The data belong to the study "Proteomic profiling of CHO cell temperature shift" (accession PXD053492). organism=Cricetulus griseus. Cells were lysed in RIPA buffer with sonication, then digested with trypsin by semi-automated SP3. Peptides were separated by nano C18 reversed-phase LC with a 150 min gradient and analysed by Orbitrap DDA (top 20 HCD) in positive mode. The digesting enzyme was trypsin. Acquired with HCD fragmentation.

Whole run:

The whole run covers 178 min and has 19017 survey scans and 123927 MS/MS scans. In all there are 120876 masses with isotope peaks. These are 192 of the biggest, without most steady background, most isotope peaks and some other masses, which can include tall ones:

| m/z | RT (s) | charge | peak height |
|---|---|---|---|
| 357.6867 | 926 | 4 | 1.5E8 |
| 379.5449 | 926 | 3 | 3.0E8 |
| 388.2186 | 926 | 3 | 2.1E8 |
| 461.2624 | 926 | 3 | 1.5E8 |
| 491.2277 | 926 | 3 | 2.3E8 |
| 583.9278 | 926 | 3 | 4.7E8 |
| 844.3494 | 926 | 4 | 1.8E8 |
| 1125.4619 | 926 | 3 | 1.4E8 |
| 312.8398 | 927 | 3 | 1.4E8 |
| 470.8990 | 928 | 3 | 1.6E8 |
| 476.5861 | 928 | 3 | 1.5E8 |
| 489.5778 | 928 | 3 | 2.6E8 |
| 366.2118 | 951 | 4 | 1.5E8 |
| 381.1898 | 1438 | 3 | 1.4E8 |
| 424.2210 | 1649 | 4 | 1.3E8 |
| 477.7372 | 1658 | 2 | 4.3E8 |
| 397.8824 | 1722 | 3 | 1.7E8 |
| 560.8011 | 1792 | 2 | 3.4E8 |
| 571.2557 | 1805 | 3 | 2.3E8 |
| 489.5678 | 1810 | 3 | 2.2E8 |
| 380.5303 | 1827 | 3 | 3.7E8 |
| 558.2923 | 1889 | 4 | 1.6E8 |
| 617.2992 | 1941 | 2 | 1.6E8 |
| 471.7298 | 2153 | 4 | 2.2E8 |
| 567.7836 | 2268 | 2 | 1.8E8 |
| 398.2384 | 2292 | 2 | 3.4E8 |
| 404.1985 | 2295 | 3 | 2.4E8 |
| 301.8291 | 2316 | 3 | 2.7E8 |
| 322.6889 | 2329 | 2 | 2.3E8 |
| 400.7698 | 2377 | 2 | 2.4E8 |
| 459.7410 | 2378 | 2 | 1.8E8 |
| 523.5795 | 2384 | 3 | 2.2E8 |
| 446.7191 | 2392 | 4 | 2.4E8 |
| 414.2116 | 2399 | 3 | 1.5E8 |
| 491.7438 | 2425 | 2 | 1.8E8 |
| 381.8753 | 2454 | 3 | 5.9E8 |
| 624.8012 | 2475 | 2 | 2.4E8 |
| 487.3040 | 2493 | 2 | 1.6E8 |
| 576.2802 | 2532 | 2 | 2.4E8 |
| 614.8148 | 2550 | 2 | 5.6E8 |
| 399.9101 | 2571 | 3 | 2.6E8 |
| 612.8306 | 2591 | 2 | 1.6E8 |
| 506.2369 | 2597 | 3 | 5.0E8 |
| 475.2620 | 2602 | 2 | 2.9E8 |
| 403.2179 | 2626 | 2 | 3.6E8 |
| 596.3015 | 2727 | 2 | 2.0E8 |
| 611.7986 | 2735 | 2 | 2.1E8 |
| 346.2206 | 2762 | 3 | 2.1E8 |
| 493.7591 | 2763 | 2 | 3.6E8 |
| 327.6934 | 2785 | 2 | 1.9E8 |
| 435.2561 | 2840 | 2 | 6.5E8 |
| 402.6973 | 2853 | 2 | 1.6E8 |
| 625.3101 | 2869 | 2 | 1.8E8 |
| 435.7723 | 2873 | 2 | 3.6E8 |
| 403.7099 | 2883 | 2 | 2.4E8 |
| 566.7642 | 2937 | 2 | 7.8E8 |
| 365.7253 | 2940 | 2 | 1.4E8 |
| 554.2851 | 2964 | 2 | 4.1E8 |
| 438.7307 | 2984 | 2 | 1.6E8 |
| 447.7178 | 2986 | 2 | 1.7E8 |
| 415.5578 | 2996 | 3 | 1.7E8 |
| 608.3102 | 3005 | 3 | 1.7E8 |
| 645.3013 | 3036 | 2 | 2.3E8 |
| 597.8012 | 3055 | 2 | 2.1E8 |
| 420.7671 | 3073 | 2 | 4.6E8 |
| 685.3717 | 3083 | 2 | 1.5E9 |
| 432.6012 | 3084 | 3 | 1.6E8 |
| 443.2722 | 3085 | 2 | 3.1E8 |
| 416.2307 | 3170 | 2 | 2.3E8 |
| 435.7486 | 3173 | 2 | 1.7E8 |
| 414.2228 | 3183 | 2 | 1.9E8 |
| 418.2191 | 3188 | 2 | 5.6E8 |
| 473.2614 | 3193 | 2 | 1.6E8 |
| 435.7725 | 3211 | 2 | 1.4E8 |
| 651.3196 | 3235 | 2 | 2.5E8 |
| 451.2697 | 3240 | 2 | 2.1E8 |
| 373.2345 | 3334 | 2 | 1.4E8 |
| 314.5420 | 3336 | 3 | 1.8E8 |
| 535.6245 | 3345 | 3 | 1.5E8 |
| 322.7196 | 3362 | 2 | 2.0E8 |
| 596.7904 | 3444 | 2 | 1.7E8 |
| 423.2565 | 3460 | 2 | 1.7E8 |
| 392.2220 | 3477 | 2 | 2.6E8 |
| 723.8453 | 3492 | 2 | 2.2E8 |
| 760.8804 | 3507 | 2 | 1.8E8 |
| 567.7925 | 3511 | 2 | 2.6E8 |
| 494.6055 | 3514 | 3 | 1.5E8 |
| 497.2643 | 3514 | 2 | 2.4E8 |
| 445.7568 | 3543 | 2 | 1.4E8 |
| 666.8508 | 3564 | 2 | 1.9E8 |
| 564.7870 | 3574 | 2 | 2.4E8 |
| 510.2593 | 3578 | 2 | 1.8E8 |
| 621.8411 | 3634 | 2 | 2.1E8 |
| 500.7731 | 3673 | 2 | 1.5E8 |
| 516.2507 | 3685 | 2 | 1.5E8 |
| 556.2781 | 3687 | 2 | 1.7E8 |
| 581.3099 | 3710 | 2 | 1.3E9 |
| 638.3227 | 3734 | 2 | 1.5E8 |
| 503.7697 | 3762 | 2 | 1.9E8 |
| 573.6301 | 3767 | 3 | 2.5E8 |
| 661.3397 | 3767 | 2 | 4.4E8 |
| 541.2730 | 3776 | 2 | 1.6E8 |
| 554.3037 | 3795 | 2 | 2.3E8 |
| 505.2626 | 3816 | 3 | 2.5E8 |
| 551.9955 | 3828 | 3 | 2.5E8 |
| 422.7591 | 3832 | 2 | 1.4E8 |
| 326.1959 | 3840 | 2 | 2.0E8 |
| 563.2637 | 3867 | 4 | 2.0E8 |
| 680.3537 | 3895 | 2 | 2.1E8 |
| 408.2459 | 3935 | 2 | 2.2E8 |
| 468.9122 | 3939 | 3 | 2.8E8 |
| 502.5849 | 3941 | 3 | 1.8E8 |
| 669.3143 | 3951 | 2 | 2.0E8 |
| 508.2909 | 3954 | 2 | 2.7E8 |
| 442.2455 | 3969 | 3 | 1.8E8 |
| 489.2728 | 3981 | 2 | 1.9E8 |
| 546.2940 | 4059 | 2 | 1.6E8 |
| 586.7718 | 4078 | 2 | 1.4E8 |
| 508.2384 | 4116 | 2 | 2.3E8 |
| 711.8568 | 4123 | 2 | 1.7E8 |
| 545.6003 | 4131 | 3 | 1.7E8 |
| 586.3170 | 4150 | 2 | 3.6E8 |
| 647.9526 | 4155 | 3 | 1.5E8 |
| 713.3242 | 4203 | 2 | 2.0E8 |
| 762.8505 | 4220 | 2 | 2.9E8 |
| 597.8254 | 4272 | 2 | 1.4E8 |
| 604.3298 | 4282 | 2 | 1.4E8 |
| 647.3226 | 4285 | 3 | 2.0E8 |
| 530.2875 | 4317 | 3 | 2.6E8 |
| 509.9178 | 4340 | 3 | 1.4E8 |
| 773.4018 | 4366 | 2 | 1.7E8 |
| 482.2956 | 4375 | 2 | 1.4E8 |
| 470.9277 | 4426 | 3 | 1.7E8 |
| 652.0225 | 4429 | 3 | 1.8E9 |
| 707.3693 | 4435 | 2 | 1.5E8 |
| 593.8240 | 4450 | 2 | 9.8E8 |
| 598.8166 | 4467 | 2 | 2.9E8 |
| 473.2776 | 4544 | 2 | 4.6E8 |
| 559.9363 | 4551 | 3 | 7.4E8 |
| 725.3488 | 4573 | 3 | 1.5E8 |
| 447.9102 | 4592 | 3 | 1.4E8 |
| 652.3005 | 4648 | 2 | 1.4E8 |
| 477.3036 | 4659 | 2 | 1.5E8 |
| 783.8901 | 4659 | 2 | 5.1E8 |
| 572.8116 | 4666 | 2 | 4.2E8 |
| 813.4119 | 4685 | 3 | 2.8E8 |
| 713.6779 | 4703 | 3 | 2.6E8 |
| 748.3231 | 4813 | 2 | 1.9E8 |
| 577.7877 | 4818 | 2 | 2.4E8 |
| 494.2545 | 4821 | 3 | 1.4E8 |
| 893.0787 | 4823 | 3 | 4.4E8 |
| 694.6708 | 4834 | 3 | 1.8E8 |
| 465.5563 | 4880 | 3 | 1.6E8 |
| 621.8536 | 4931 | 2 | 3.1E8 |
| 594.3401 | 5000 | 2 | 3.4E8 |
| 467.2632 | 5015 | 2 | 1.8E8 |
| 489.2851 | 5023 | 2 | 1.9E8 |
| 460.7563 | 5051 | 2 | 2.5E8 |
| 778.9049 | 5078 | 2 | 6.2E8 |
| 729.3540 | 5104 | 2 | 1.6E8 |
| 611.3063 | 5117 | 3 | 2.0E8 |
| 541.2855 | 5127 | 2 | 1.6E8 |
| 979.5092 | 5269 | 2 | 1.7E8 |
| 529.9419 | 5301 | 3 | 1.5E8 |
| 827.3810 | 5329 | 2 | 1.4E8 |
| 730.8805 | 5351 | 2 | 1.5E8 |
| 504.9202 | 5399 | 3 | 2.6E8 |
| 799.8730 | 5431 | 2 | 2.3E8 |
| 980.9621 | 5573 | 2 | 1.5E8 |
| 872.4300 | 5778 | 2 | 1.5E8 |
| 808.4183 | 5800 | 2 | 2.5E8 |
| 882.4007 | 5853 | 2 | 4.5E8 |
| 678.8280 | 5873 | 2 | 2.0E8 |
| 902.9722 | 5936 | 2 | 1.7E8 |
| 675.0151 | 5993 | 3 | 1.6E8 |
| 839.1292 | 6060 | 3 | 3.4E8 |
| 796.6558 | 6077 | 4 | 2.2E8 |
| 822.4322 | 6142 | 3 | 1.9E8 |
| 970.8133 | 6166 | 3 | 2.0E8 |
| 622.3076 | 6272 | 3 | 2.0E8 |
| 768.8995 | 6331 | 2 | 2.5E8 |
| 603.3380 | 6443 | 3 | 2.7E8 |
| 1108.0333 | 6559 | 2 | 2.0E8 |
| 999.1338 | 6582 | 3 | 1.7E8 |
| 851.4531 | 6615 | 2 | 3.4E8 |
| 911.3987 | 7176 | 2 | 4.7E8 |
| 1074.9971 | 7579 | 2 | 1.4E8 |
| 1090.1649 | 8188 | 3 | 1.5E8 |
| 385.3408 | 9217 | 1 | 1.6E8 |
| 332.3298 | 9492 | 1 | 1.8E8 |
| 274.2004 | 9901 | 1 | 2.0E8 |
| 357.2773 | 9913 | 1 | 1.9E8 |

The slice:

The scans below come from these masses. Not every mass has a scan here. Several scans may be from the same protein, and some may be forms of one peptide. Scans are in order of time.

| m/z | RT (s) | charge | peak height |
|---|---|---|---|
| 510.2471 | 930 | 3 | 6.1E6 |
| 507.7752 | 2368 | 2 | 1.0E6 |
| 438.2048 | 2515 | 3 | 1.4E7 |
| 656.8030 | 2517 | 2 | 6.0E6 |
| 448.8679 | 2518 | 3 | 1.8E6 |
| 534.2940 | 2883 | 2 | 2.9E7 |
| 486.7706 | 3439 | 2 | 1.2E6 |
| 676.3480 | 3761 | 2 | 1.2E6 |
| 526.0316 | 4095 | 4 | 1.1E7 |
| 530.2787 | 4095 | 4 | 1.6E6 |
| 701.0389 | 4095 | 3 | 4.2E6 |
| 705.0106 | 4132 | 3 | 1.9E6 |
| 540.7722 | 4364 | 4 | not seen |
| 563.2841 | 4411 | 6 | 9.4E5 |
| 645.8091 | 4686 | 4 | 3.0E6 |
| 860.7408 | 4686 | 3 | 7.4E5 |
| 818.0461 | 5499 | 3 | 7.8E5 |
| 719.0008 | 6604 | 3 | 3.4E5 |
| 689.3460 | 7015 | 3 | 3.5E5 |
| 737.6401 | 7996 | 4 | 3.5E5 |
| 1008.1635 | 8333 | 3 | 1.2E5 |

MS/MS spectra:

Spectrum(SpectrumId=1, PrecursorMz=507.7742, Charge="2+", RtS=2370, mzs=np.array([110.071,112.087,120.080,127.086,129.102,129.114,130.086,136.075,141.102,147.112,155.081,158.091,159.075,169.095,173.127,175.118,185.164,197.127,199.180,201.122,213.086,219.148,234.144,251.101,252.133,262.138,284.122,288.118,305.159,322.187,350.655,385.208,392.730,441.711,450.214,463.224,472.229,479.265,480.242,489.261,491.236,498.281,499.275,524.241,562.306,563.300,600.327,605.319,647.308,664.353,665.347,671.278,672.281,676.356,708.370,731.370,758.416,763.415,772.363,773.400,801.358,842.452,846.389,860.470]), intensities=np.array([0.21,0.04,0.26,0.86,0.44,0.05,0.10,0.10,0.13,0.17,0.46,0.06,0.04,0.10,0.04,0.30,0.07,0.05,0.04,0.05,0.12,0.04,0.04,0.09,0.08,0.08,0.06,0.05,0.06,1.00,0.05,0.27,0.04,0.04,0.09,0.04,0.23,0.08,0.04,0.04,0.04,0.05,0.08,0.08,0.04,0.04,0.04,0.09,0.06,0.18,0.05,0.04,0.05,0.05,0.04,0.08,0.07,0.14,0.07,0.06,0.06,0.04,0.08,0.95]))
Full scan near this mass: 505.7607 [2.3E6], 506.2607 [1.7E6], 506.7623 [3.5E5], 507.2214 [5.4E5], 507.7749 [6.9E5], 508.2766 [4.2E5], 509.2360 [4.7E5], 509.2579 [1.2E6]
ID: GPPVTLSSEK
Match probability: 0.99
From: CLIP-associating protein 1 (A0A8C2LSX3)
Annotation:
y1 +K 147.112
y4 +SSE 450.214
y5 +L 563.300
y6 +T 664.353
y7 +V 763.415
y8 +P 860.470
y9^2+ +P 479.265
b2 +GP 155.081
b3 +P 252.133
y1-H2O 129.102
y1-NH3 130.086
y8-H2O 842.452
a2 127.086

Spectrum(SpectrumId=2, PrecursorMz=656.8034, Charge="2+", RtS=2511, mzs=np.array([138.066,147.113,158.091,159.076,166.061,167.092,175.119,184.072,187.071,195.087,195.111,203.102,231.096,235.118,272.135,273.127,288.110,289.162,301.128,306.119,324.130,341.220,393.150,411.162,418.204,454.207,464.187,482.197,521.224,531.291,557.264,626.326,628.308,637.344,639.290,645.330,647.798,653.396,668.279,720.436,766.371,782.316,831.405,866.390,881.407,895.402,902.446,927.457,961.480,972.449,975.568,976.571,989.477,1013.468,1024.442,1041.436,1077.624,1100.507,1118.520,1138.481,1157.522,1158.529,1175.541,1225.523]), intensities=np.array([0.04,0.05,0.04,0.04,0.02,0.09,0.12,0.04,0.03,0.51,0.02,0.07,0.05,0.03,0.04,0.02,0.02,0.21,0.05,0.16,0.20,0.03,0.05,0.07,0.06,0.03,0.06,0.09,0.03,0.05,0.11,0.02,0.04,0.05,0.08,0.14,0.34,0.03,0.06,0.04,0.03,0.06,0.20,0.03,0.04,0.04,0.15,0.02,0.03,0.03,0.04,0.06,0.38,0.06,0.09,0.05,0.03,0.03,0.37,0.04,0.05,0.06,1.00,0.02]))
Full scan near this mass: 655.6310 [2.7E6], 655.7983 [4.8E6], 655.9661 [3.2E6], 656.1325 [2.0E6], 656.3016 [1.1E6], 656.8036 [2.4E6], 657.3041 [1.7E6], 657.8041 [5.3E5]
ID: HGESAWNLENR
Match probability: 0.99
From: Phosphoglycerate mutase (Pgam1, A0A8C2QCM0)
Annotation:
y1 +R 175.119
y2 +N 289.162
y3 +E 418.204
y4 +L 531.291
y5 +N 645.330
y6 +W 831.405
y7 +A 902.446
y8 +S 989.477
y9 +E 1118.520
y10 +G 1175.541
b2 +HG 195.087
b3 +E 324.130
b4 +S 411.162
b5 +A 482.197
b6 +W 668.279
b7 +N 782.316
b8 +L 895.402
b9 +E 1024.442
b10 +N 1138.481
y1-NH3 158.091
y2-NH3 272.135
y5-NH3 628.308
y8-NH3 972.449
y9-H2O 1100.507
y10-H2O 1157.522
b3-H2O 306.119
b4-H2O 393.150
b5-H2O 464.187
a2 167.092
a5 454.207
prec-H2O^2+ 647.798
internal-SA 159.076
internal-GE 187.071
internal-WN 301.128
y10-H2O 13C 1158.529

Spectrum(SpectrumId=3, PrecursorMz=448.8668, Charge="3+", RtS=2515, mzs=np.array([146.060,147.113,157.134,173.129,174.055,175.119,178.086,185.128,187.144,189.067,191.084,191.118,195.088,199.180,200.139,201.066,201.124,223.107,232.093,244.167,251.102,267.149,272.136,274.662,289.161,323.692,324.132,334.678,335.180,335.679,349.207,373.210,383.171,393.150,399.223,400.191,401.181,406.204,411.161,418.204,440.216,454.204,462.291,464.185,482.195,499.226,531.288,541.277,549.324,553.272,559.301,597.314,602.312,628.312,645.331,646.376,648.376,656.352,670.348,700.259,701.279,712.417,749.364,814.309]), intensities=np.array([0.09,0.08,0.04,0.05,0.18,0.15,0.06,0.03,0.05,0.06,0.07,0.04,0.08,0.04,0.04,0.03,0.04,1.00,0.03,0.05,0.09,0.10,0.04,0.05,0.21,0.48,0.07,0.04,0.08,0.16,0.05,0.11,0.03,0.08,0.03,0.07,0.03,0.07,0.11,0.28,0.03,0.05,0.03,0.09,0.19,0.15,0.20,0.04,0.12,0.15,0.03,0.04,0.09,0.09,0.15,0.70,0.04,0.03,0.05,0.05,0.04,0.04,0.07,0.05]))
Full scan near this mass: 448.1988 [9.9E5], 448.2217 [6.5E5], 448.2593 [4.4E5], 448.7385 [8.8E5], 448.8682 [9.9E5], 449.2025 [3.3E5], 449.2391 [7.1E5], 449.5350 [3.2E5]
Relative to scan 2, this peptide measures about 31.99 Da heavier. Shared peaks include that scan's b3, b4, b5, y1, y2, y3, y4 and y5. Shifted by that mass: that scan's b7 to 814.309.
ID: HGESAW[Dioxidation]NLENR
Match probability: 0.90
From: Phosphoglycerate mutase (Pgam1, A0A8C2QCM0)
Annotation:
y1 +R 175.119
y2 +N 289.161
y3 +E 418.204
y4 +L 531.288
y5 +N 645.331
b2 +HG 195.088
b3 +E 324.132
b4 +S 411.161
b5 +A 482.195
b7 +W[Dioxidation]N 814.309
y2-NH3 272.136
y3-H2O 400.191
y3-NH3 401.181
b4-H2O 393.150
b5-H2O 464.185
a5 454.204

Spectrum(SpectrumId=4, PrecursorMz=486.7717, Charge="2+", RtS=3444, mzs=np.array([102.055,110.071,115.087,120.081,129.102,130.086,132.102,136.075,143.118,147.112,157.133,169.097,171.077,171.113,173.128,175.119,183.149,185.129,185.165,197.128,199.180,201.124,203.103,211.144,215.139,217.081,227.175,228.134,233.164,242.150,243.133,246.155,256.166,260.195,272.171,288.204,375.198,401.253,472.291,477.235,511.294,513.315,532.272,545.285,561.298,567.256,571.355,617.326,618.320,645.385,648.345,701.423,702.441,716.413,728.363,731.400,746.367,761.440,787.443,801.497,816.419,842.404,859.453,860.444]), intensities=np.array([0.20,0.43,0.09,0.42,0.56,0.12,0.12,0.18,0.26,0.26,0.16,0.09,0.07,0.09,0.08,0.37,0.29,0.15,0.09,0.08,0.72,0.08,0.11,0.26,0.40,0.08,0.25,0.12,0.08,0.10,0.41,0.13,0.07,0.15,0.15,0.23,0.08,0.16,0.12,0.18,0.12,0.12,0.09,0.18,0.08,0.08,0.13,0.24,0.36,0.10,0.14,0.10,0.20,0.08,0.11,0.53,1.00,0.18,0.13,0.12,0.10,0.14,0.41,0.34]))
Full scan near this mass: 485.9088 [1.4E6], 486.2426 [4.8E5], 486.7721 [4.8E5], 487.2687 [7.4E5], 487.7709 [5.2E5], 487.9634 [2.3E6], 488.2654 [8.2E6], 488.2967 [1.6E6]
ID: ILEEIEAR
Match probability: 0.99
From: GC-rich sequence DNA-binding factor 2 isoform X1 (Gcfc2, A0A9J7GFZ5)
Annotation:
y1 +R 175.119
y2 +A 246.155
y3 +E 375.198
y5 +EI 617.326
y6 +E 746.367
y7 +L 859.453
b2 +IL 227.175
y6-H2O 728.363
a2 199.180
immonium E 102.055

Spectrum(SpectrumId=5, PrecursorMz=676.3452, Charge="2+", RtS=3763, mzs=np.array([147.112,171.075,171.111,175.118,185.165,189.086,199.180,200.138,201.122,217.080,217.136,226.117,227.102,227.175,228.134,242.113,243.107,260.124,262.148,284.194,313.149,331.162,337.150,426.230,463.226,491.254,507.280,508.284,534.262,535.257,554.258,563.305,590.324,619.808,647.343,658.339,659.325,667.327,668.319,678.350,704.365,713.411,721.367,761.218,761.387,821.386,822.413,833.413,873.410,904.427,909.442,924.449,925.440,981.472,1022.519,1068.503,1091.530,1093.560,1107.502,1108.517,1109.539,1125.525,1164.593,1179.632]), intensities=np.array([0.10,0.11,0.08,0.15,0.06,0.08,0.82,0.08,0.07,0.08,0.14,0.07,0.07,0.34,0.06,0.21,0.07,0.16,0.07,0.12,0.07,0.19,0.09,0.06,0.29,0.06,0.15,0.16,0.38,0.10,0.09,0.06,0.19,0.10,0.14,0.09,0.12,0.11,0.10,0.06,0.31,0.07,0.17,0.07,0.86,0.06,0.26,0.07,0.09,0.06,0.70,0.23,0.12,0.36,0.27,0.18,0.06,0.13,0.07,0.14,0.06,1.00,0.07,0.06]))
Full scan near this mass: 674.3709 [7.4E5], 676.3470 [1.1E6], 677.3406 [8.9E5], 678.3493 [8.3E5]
ID: LLGSGYGGLAGGSSR
Match probability: 0.90
From: CLIP-associating protein 1 (A0A8C2LSX3)
Annotation:
y1 +R 175.118
y2 +S 262.148
y5 +GGS 463.226
y6 +A 534.262
y7 +L 647.343
y8 +G 704.365
y9 +G 761.387
y10 +Y 924.449
y11 +G 981.472
y12 +S 1068.503
y13 +G 1125.525
y14^2+ +L 619.808
b2 +LL 227.175
b3 +G 284.194
y13-H2O^2+ 554.258
a2 199.180
internal-LG 171.111
internal-GGL 228.134
Another precursor seems to contribute: TSAALSTMGSAISR (2+, m/z 676.84): b2 189.086, b3 260.124, b4 331.162, y6 590.324, y7 721.367, y8 822.413, y9 909.442, y10 1022.519, b12 1091.530, y11 1093.560, y12 1164.593

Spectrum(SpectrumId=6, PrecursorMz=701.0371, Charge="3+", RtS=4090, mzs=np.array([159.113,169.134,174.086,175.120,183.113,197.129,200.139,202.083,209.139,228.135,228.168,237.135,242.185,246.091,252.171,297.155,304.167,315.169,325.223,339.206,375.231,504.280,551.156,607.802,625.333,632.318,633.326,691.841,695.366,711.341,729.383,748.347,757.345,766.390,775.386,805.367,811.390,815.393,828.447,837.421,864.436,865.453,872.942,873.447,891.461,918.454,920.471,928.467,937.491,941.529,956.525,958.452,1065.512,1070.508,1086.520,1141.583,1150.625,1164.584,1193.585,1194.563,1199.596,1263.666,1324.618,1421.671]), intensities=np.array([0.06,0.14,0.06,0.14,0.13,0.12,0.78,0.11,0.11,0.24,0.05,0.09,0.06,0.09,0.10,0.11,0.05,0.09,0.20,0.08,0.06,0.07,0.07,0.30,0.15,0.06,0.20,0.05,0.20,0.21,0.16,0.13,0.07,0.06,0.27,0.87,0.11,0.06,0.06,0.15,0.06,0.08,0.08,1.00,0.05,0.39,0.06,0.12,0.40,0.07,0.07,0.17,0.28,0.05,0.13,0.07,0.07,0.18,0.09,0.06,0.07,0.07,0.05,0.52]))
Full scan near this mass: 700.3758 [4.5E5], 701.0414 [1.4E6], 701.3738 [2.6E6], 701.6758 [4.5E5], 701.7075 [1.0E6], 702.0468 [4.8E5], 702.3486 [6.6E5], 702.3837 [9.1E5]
ID: NLKPVKPMQFLGDEETVR
Match probability: 0.99
From: Phosphoglycerate mutase (Pgam1, A0A8C2QCM0)
Annotation:
y1 +R 175.120
y3 +TV 375.231
y4 +E 504.280
y5 +E 633.326
y6 +D 748.347
y7 +G 805.367
y8 +L 918.454
y9 +F 1065.512
y10 +Q 1193.585
y11 +M 1324.618
y12 +P 1421.671
y12^2+ 711.341
y13^2+ +K 775.386
y15^2+ +PV 873.447
y16^2+ +K 937.491
y16^3+ 625.333
b2 +NL 228.135
y13-H2O^2+ 766.390
y15-H2O^2+ 864.436
b3-NH3 339.206
a2 200.139
prec-NH3^3+ 695.366
internal-PV-CO 169.134
internal-PV 197.129
internal-VK 228.168
internal-LK 242.185
internal-KPV 325.223

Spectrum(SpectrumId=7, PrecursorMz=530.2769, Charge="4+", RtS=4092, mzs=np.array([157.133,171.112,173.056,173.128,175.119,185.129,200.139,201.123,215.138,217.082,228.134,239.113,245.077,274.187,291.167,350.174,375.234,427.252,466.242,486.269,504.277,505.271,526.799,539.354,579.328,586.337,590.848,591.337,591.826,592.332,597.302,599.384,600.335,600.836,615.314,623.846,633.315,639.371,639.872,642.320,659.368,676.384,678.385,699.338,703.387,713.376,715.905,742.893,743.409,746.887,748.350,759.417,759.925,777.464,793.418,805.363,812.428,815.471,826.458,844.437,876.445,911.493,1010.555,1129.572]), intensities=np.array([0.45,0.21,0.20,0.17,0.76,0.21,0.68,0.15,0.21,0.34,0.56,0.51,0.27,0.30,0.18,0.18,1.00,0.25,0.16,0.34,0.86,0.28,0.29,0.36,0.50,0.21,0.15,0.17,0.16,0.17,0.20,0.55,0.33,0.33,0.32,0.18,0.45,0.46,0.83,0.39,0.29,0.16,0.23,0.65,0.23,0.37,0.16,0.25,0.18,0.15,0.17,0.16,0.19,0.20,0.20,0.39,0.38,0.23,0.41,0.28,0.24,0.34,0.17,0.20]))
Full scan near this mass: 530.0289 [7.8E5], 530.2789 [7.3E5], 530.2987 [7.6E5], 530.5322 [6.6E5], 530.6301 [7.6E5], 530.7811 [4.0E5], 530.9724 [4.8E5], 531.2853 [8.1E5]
ID: NLKPVKPM[Oxidation]QFLGDEETVR picked at isotope +1
Match probability: 0.80
Close rivals: something else (prob. 0.20)
From: Phosphoglycerate mutase (Pgam1, A0A8C2QCM0), if the peptide is right
Annotation:
y1 +R 175.119
y2 +V 274.187
y3 +T 375.234
y4 +E 504.277
y5 +E 633.315
y6 +D 748.350
y7 +G 805.363
y10^2+ +QFL 597.302
b2 +NL 228.134
b9^2+ 526.799
b10^2+ +F 600.335
b13^2+ +LGD 742.893
b16^3+ +EET 615.314
y4-H2O 486.269
b10-H2O^2+ 591.337
b10-NH3^2+ 591.826
b12-H2O^2+ 676.384
a2 200.139
b10-NH3^2+ 13C 592.332
b10^2+ 13C 600.836

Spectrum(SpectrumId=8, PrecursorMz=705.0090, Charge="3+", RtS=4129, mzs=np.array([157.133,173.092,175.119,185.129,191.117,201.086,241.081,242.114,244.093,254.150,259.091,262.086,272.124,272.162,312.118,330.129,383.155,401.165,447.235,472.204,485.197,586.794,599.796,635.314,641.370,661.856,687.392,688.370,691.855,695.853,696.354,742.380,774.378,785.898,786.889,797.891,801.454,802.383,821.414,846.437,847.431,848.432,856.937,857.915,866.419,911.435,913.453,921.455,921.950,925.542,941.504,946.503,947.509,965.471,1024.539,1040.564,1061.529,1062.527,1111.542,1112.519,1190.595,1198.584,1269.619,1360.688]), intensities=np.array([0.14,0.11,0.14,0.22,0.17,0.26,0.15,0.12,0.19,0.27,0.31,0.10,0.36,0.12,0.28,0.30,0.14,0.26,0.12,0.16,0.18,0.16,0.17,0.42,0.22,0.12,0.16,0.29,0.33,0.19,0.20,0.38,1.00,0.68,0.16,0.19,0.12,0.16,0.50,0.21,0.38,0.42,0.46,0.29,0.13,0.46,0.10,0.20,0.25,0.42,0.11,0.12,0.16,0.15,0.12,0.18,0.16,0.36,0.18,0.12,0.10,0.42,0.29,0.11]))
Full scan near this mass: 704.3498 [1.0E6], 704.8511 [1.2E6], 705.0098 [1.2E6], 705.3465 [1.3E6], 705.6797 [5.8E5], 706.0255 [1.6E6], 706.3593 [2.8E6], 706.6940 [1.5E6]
ID: AAEEAASTLASSIHPEQC[Carbamidomethyl]IK
Match probability: 0.99
From: CLIP-associating protein 1 (A0A8C2LSX3)
Annotation:
y6 774.378
y7 +H 911.435
y9 +SI 1111.542
y10 +S 1198.584
y10^2+ 599.796
y11 +A 1269.619
y11^2+ 635.314
y12^2+ +L 691.855
y13^2+ +T 742.380
y14^2+ +S 785.898
y15^2+ +A 821.414
y16^2+ +A 856.937
y17^2+ +E 921.455
b3 +AAE 272.124
b4 +E 401.165
b5 +A 472.204
b4-H2O 383.155
internal-LA-CO 157.133
internal-AE-CO 173.092
internal-LA 185.129
internal-AE 201.086
internal-EE-H2O 241.081
internal-LAS-H2O 254.150
internal-EE 259.091
internal-LAS 272.162
internal-AEE-H2O 312.118
internal-AEE 330.129
y17^2+ 13C 921.950

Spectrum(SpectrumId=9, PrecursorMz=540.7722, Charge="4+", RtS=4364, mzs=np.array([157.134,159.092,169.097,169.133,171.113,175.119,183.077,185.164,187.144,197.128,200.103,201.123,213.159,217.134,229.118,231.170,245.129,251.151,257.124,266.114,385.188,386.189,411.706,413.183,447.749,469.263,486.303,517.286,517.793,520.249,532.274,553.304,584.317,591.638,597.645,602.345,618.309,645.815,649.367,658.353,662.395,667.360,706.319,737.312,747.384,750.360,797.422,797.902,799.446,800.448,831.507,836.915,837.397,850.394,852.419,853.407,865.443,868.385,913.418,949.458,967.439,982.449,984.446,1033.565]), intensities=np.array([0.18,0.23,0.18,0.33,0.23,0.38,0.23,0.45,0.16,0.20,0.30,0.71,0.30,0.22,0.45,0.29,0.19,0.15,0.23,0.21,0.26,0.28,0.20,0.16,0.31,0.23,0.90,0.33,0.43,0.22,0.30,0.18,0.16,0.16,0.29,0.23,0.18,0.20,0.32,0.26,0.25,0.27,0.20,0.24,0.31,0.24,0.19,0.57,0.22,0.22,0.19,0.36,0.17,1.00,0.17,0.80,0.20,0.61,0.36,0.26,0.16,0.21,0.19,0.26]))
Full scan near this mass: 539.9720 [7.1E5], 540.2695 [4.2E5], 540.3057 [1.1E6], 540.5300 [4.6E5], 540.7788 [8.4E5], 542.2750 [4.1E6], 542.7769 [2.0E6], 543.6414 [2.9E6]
ID: no confident match

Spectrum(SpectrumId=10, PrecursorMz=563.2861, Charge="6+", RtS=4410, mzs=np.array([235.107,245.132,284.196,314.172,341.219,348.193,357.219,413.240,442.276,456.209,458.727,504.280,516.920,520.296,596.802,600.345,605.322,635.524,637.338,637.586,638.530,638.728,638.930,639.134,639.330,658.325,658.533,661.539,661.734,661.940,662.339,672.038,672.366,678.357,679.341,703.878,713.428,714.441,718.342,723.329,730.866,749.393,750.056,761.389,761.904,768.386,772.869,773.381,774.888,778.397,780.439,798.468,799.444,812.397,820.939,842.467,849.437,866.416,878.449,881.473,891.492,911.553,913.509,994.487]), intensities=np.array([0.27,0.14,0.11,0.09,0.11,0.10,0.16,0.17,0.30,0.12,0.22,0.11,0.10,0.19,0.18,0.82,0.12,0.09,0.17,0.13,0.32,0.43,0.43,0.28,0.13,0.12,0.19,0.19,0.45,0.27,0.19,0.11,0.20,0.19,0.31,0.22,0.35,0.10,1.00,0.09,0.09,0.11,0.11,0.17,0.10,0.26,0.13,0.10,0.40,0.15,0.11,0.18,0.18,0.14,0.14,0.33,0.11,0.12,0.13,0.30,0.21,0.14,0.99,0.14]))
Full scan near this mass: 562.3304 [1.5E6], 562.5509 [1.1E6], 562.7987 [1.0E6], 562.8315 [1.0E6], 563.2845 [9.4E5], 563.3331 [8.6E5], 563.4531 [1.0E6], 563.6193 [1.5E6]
ID: ADFREPNAEVPRPIPHIGADYIPTEEERR
Match probability: 0.60
Close rivals: something else (prob. 0.40)
From: OCIA domain-containing protein 1 (Ociad1, G3IEB4), if the peptide is right
Annotation:
y5 718.342
y7^2+ +PT 458.727
y9^2+ +YI 596.802
y13^2+ 774.888
y13^3+ 516.920
y19^3+ 749.393
Another precursor seems to contribute: MLLYTEVTR (2+, m/z 563.30): b2 245.132, y4 504.280, y5 605.322, y6 768.386, y7 881.473

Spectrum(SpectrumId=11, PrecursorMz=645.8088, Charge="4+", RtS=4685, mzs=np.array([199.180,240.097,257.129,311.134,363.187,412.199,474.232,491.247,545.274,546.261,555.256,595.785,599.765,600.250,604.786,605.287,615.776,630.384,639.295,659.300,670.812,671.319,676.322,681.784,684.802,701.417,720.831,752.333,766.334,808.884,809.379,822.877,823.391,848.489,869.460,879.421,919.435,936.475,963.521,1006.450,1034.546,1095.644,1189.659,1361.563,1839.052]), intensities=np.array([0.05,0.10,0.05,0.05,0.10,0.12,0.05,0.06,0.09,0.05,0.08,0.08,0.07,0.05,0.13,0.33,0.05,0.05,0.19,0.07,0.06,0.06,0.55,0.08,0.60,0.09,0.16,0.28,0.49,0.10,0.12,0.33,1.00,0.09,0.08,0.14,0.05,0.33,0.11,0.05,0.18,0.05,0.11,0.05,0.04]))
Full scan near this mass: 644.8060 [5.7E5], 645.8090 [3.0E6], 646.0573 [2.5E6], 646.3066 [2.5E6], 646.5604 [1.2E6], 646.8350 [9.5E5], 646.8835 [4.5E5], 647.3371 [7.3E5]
ID: AVMKDPNDHTVC[Carbamidomethyl]YLLFANQSEK
Match probability: 0.99
From: NADH-cytochrome b5 reductase (H671_2g7251, A0A061IGK9)
Annotation:
y3 +SEK 363.187
y4 +Q 491.247
y5 +N 605.287
y6 +A 676.322
y7 +F 823.391
y7^2+ 412.199
y8 +L 936.475
b5 545.274
b10^2+ 555.256
b11^2+ +V 604.786
b12^2+ +C[Carbamidomethyl] 684.802
b13^2+ +Y 766.334
b14^2+ +L 822.877
b15^2+ +L 879.421
y6-NH3 659.300
b11-H2O^2+ 595.785
Another precursor seems to contribute: EQADFAVEALAK (2+, m/z 646.33): y6 630.384, y7 701.417, y8 848.489, y10 1034.546

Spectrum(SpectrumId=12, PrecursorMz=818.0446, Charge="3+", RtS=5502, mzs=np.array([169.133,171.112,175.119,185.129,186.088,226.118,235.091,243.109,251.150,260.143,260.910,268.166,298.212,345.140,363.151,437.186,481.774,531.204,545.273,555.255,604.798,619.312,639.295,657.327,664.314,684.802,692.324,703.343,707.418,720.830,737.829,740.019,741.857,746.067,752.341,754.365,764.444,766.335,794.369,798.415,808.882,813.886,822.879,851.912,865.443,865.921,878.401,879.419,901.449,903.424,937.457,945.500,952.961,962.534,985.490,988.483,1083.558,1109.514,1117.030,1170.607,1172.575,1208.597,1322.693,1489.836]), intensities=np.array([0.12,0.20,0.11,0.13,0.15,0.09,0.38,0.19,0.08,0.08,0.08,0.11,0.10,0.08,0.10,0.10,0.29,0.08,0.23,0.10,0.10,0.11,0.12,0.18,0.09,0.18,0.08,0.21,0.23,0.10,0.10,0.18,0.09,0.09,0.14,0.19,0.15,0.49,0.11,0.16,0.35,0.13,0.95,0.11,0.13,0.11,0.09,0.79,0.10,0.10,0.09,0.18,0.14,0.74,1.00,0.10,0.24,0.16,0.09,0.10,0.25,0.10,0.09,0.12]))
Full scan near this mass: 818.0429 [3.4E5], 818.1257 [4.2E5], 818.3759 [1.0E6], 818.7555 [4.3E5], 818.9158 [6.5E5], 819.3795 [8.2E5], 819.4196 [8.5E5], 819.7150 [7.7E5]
Against scan 11, the neutral mass is about 128.09 Da lighter. Shared peaks include that scan's b5, b10^2+, b11^2+, b12^2+, b13^2+, b14^2+ and b15^2+. Moved by the same mass: scan 11's y3 to 235.091 (y2 here), y4 to 363.151 (y3 here).
ID: AVMKDPNDHTVC[Carbamidomethyl]YLLFANQSE
Match probability: 0.99
From: NADH-cytochrome b5 reductase (H671_2g7251, A0A061IGK9)
Annotation:
y2 +SE 235.091
y3 +Q 363.151
y20^3+ 794.369
b2 +AV 171.112
b5 +MKD 545.273
b10 1109.514
b10^2+ 555.255
b11 +V 1208.597
b11^2+ 604.798
b12^2+ +C[Carbamidomethyl] 684.802
b13^2+ +Y 766.335
b14^2+ +L 822.879
b15^2+ +L 879.419
b16^2+ +F 952.961
b17^2+ +A 988.483
y3-H2O 345.140
y5-NH3 531.204
b14-H2O^2+ 813.886
internal-C[Carbamidomethyl]YL 437.186

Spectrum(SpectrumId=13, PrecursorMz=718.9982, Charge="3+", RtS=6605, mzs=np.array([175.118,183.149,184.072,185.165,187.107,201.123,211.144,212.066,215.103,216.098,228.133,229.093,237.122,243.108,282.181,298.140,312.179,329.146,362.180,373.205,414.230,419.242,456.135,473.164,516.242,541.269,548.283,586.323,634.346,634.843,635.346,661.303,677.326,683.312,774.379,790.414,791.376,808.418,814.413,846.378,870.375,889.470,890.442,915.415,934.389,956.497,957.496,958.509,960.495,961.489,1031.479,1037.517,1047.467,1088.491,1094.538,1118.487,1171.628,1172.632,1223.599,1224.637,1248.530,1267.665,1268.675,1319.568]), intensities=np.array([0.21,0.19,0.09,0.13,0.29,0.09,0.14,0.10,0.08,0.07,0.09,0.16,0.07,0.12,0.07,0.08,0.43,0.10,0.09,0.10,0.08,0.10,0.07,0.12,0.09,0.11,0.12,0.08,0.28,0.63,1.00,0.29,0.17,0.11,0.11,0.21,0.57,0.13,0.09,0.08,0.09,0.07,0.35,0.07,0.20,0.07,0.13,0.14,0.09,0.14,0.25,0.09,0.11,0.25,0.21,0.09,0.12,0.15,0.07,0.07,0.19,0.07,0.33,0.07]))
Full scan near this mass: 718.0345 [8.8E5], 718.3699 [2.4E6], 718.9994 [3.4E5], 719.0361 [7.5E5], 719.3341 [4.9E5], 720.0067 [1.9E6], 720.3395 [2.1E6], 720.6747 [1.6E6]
ID: APDVWNYSQGFVNEEMIR
Match probability: 0.99
From: NADH-cytochrome b5 reductase (H671_2g7251, A0A061IGK9)
Annotation:
y1 +R 175.118
y3 +MI 419.242
y4 +E 548.283
y5 +E 677.326
y6 +N 791.376
y7 +V 890.442
y8 +F 1037.517
y9 +G 1094.538
b6 683.312
b7 +Y 846.378
b10 +SQG 1118.487
b11-NH3 1248.530

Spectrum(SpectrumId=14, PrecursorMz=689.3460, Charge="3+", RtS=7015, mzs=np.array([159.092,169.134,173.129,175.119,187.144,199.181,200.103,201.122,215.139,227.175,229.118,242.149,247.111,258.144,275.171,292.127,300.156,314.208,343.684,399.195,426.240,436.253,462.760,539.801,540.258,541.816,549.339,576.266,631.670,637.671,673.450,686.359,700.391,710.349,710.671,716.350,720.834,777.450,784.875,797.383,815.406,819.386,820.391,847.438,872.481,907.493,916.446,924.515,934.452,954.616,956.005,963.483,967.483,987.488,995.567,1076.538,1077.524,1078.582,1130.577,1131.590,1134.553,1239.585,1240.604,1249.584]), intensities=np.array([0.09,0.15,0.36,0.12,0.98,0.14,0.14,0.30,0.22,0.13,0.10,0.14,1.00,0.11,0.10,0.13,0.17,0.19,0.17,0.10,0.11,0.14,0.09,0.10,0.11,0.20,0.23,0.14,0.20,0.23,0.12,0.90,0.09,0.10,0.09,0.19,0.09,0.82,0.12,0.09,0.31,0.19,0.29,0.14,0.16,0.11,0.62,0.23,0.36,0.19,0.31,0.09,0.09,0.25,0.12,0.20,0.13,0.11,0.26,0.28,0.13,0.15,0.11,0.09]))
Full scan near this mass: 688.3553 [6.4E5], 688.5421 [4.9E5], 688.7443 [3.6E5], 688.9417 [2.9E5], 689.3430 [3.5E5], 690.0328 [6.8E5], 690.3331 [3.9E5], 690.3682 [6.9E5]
ID: SLLLAGAAEYDN[Deamidated]FFQHLR
Match probability: 0.45
Close rivals: something else (prob. 0.55)
From: CLIP-associating protein 1 (A0A8C2LSX3), if the peptide is right
Annotation:
y1 +R 175.119
y5 700.391
y8 +DN[Deamidated]F 1077.524
y11^2+ +AEY 720.834
y13^2+ +GA 784.875
y14^2+ +A 820.391
b2 +SL 201.122
b3 +L 314.208
a2 173.129

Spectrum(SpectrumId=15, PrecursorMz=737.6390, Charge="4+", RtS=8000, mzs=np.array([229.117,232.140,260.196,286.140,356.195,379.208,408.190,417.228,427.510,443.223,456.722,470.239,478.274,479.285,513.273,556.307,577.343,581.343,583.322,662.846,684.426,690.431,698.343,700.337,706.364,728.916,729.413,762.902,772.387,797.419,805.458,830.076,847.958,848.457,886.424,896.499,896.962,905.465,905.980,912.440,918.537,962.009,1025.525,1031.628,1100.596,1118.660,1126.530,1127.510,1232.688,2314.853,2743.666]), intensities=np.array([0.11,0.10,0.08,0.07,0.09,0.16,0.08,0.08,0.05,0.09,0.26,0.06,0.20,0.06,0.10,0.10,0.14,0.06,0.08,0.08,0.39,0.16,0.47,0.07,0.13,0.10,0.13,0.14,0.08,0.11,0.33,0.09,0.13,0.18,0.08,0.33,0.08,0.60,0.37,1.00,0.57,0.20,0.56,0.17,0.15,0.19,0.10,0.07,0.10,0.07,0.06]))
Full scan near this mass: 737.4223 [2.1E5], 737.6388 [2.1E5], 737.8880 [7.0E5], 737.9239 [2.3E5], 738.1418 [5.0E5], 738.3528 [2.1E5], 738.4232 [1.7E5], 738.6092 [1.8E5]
ID: RPTDLDVDLLDGLLSSHGFPDPDLVLK
Match probability: 0.99
From: Dehydrodolichyl diphosphate synthase complex subunit NUS1 (Nus1, A0A8C2QFC3)
Annotation:
y2 +LK 260.196
y6 684.426
y8 +PD 896.499
y10 +GF 1100.596
y12^2+ +SH 662.846
y13^2+ +S 706.364
y14^2+ +L 762.902
y16^2+ +GL 847.958
y17^2+ +D 905.465
y18^2+ +L 962.009
b4 470.239
b5 +L 583.322
b6 +D 698.343
b7 +V 797.419
b8 +D 912.440
b8^2+ 456.722
b9 +L 1025.525
b9^2+ 513.273
y17-NH3^2+ 896.962
internal-DL 229.117
internal-LDG 286.140
y16^2+ 13C 848.457

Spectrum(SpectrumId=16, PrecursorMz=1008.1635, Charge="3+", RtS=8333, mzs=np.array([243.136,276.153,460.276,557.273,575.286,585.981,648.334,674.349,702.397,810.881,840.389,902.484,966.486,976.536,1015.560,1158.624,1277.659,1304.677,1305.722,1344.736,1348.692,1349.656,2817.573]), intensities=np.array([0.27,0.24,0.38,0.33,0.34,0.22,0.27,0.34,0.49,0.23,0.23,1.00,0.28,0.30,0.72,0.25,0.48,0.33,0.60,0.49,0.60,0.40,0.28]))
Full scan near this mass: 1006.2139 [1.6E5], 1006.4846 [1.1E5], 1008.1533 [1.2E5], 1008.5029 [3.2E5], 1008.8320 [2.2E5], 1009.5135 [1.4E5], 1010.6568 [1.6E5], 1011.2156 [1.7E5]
ID: ELFNAVSGLNISADNEADFLAEIEALEK
Match probability: 0.90
From: Serine/threonine-protein kinase RIO3 (Riok3, A0A3L7I1R2)
Annotation:
y2 +EK 276.153
y4 +AL 460.276
y6 +IE 702.397
y8 +AE 902.484
y9 +L 1015.560
y11 +DF 1277.659
y12 +A 1348.692
b2 +EL 243.136
b5 +FNA 575.286
b6 +V 674.349
b11 1158.624
b5-H2O 557.273

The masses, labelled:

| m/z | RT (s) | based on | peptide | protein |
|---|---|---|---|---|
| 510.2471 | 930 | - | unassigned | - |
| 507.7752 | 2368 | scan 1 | GPPVTLSSEK | CLIP-associating protein 1 (A0A8C2LSX3) |
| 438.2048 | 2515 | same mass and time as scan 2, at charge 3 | HGESAWNLENR | Pgam1 |
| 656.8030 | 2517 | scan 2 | HGESAWNLENR | Pgam1 |
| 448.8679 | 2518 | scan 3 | HGESAW[Dioxidation]NLENR | Pgam1 |
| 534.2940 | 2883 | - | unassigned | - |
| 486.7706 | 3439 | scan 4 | ILEEIEAR | Gcfc2 |
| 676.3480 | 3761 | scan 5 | LLGSGYGGLAGGSSR | CLIP-associating protein 1 (A0A8C2LSX3) |
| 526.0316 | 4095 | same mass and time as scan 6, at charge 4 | NLKPVKPMQFLGDEETVR | Pgam1 |
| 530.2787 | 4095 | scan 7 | NLKPVKPM[Oxidation]QFLGDEETVR picked at isotope +1 (uncertain) | Pgam1, if the peptide is right |
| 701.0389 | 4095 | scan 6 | NLKPVKPMQFLGDEETVR | Pgam1 |
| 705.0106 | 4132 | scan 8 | AAEEAASTLASSIHPEQC[Carbamidomethyl]IK | CLIP-associating protein 1 (A0A8C2LSX3) |
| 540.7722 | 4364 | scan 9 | unassigned | - |
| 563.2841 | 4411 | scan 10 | ADFREPNAEVPRPIPHIGADYIPTEEERR (uncertain) | Ociad1, if the peptide is right |
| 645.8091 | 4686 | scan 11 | AVMKDPNDHTVC[Carbamidomethyl]YLLFANQSEK | NADH-cytochrome b5 reductase (A0A061IGK9) |
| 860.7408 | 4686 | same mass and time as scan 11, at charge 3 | AVMKDPNDHTVC[Carbamidomethyl]YLLFANQSEK | NADH-cytochrome b5 reductase (A0A061IGK9) |
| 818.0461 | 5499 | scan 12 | AVMKDPNDHTVC[Carbamidomethyl]YLLFANQSE | NADH-cytochrome b5 reductase (A0A061IGK9) |
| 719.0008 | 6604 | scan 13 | APDVWNYSQGFVNEEMIR | NADH-cytochrome b5 reductase (A0A061IGK9) |
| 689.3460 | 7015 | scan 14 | SLLLAGAAEYDN[Deamidated]FFQHLR (only a guess) | CLIP-associating protein 1 (A0A8C2LSX3), if the peptide is right |
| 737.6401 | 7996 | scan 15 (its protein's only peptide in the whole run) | RPTDLDVDLLDGLLSSHGFPDPDLVLK | Nus1 (rests on one peptide) |
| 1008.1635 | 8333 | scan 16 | ELFNAVSGLNISADNEADFLAEIEALEK | Riok3 |

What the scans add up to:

- Scans 1, 5 and 8: 3 peptides of CLIP-associating protein 1 (A0A8C2LSX3). These scans cover residues 693-717 and 1407-1426 of its 1539 residues. Scan 14 may belong here too.
- Scans 2, 3 and 6: 2 peptides of Phosphoglycerate mutase (Pgam1, A0A8C2QCM0). These scans cover residues 11-21 and 223-240 of its 254 residues. Scan 7 may belong here too.
- Scans 11, 12 and 13: 3 peptides of NADH-cytochrome b5 reductase (H671_2g7251, A0A061IGK9). These scans cover residues 227-248 and 276-293 of its 335 residues.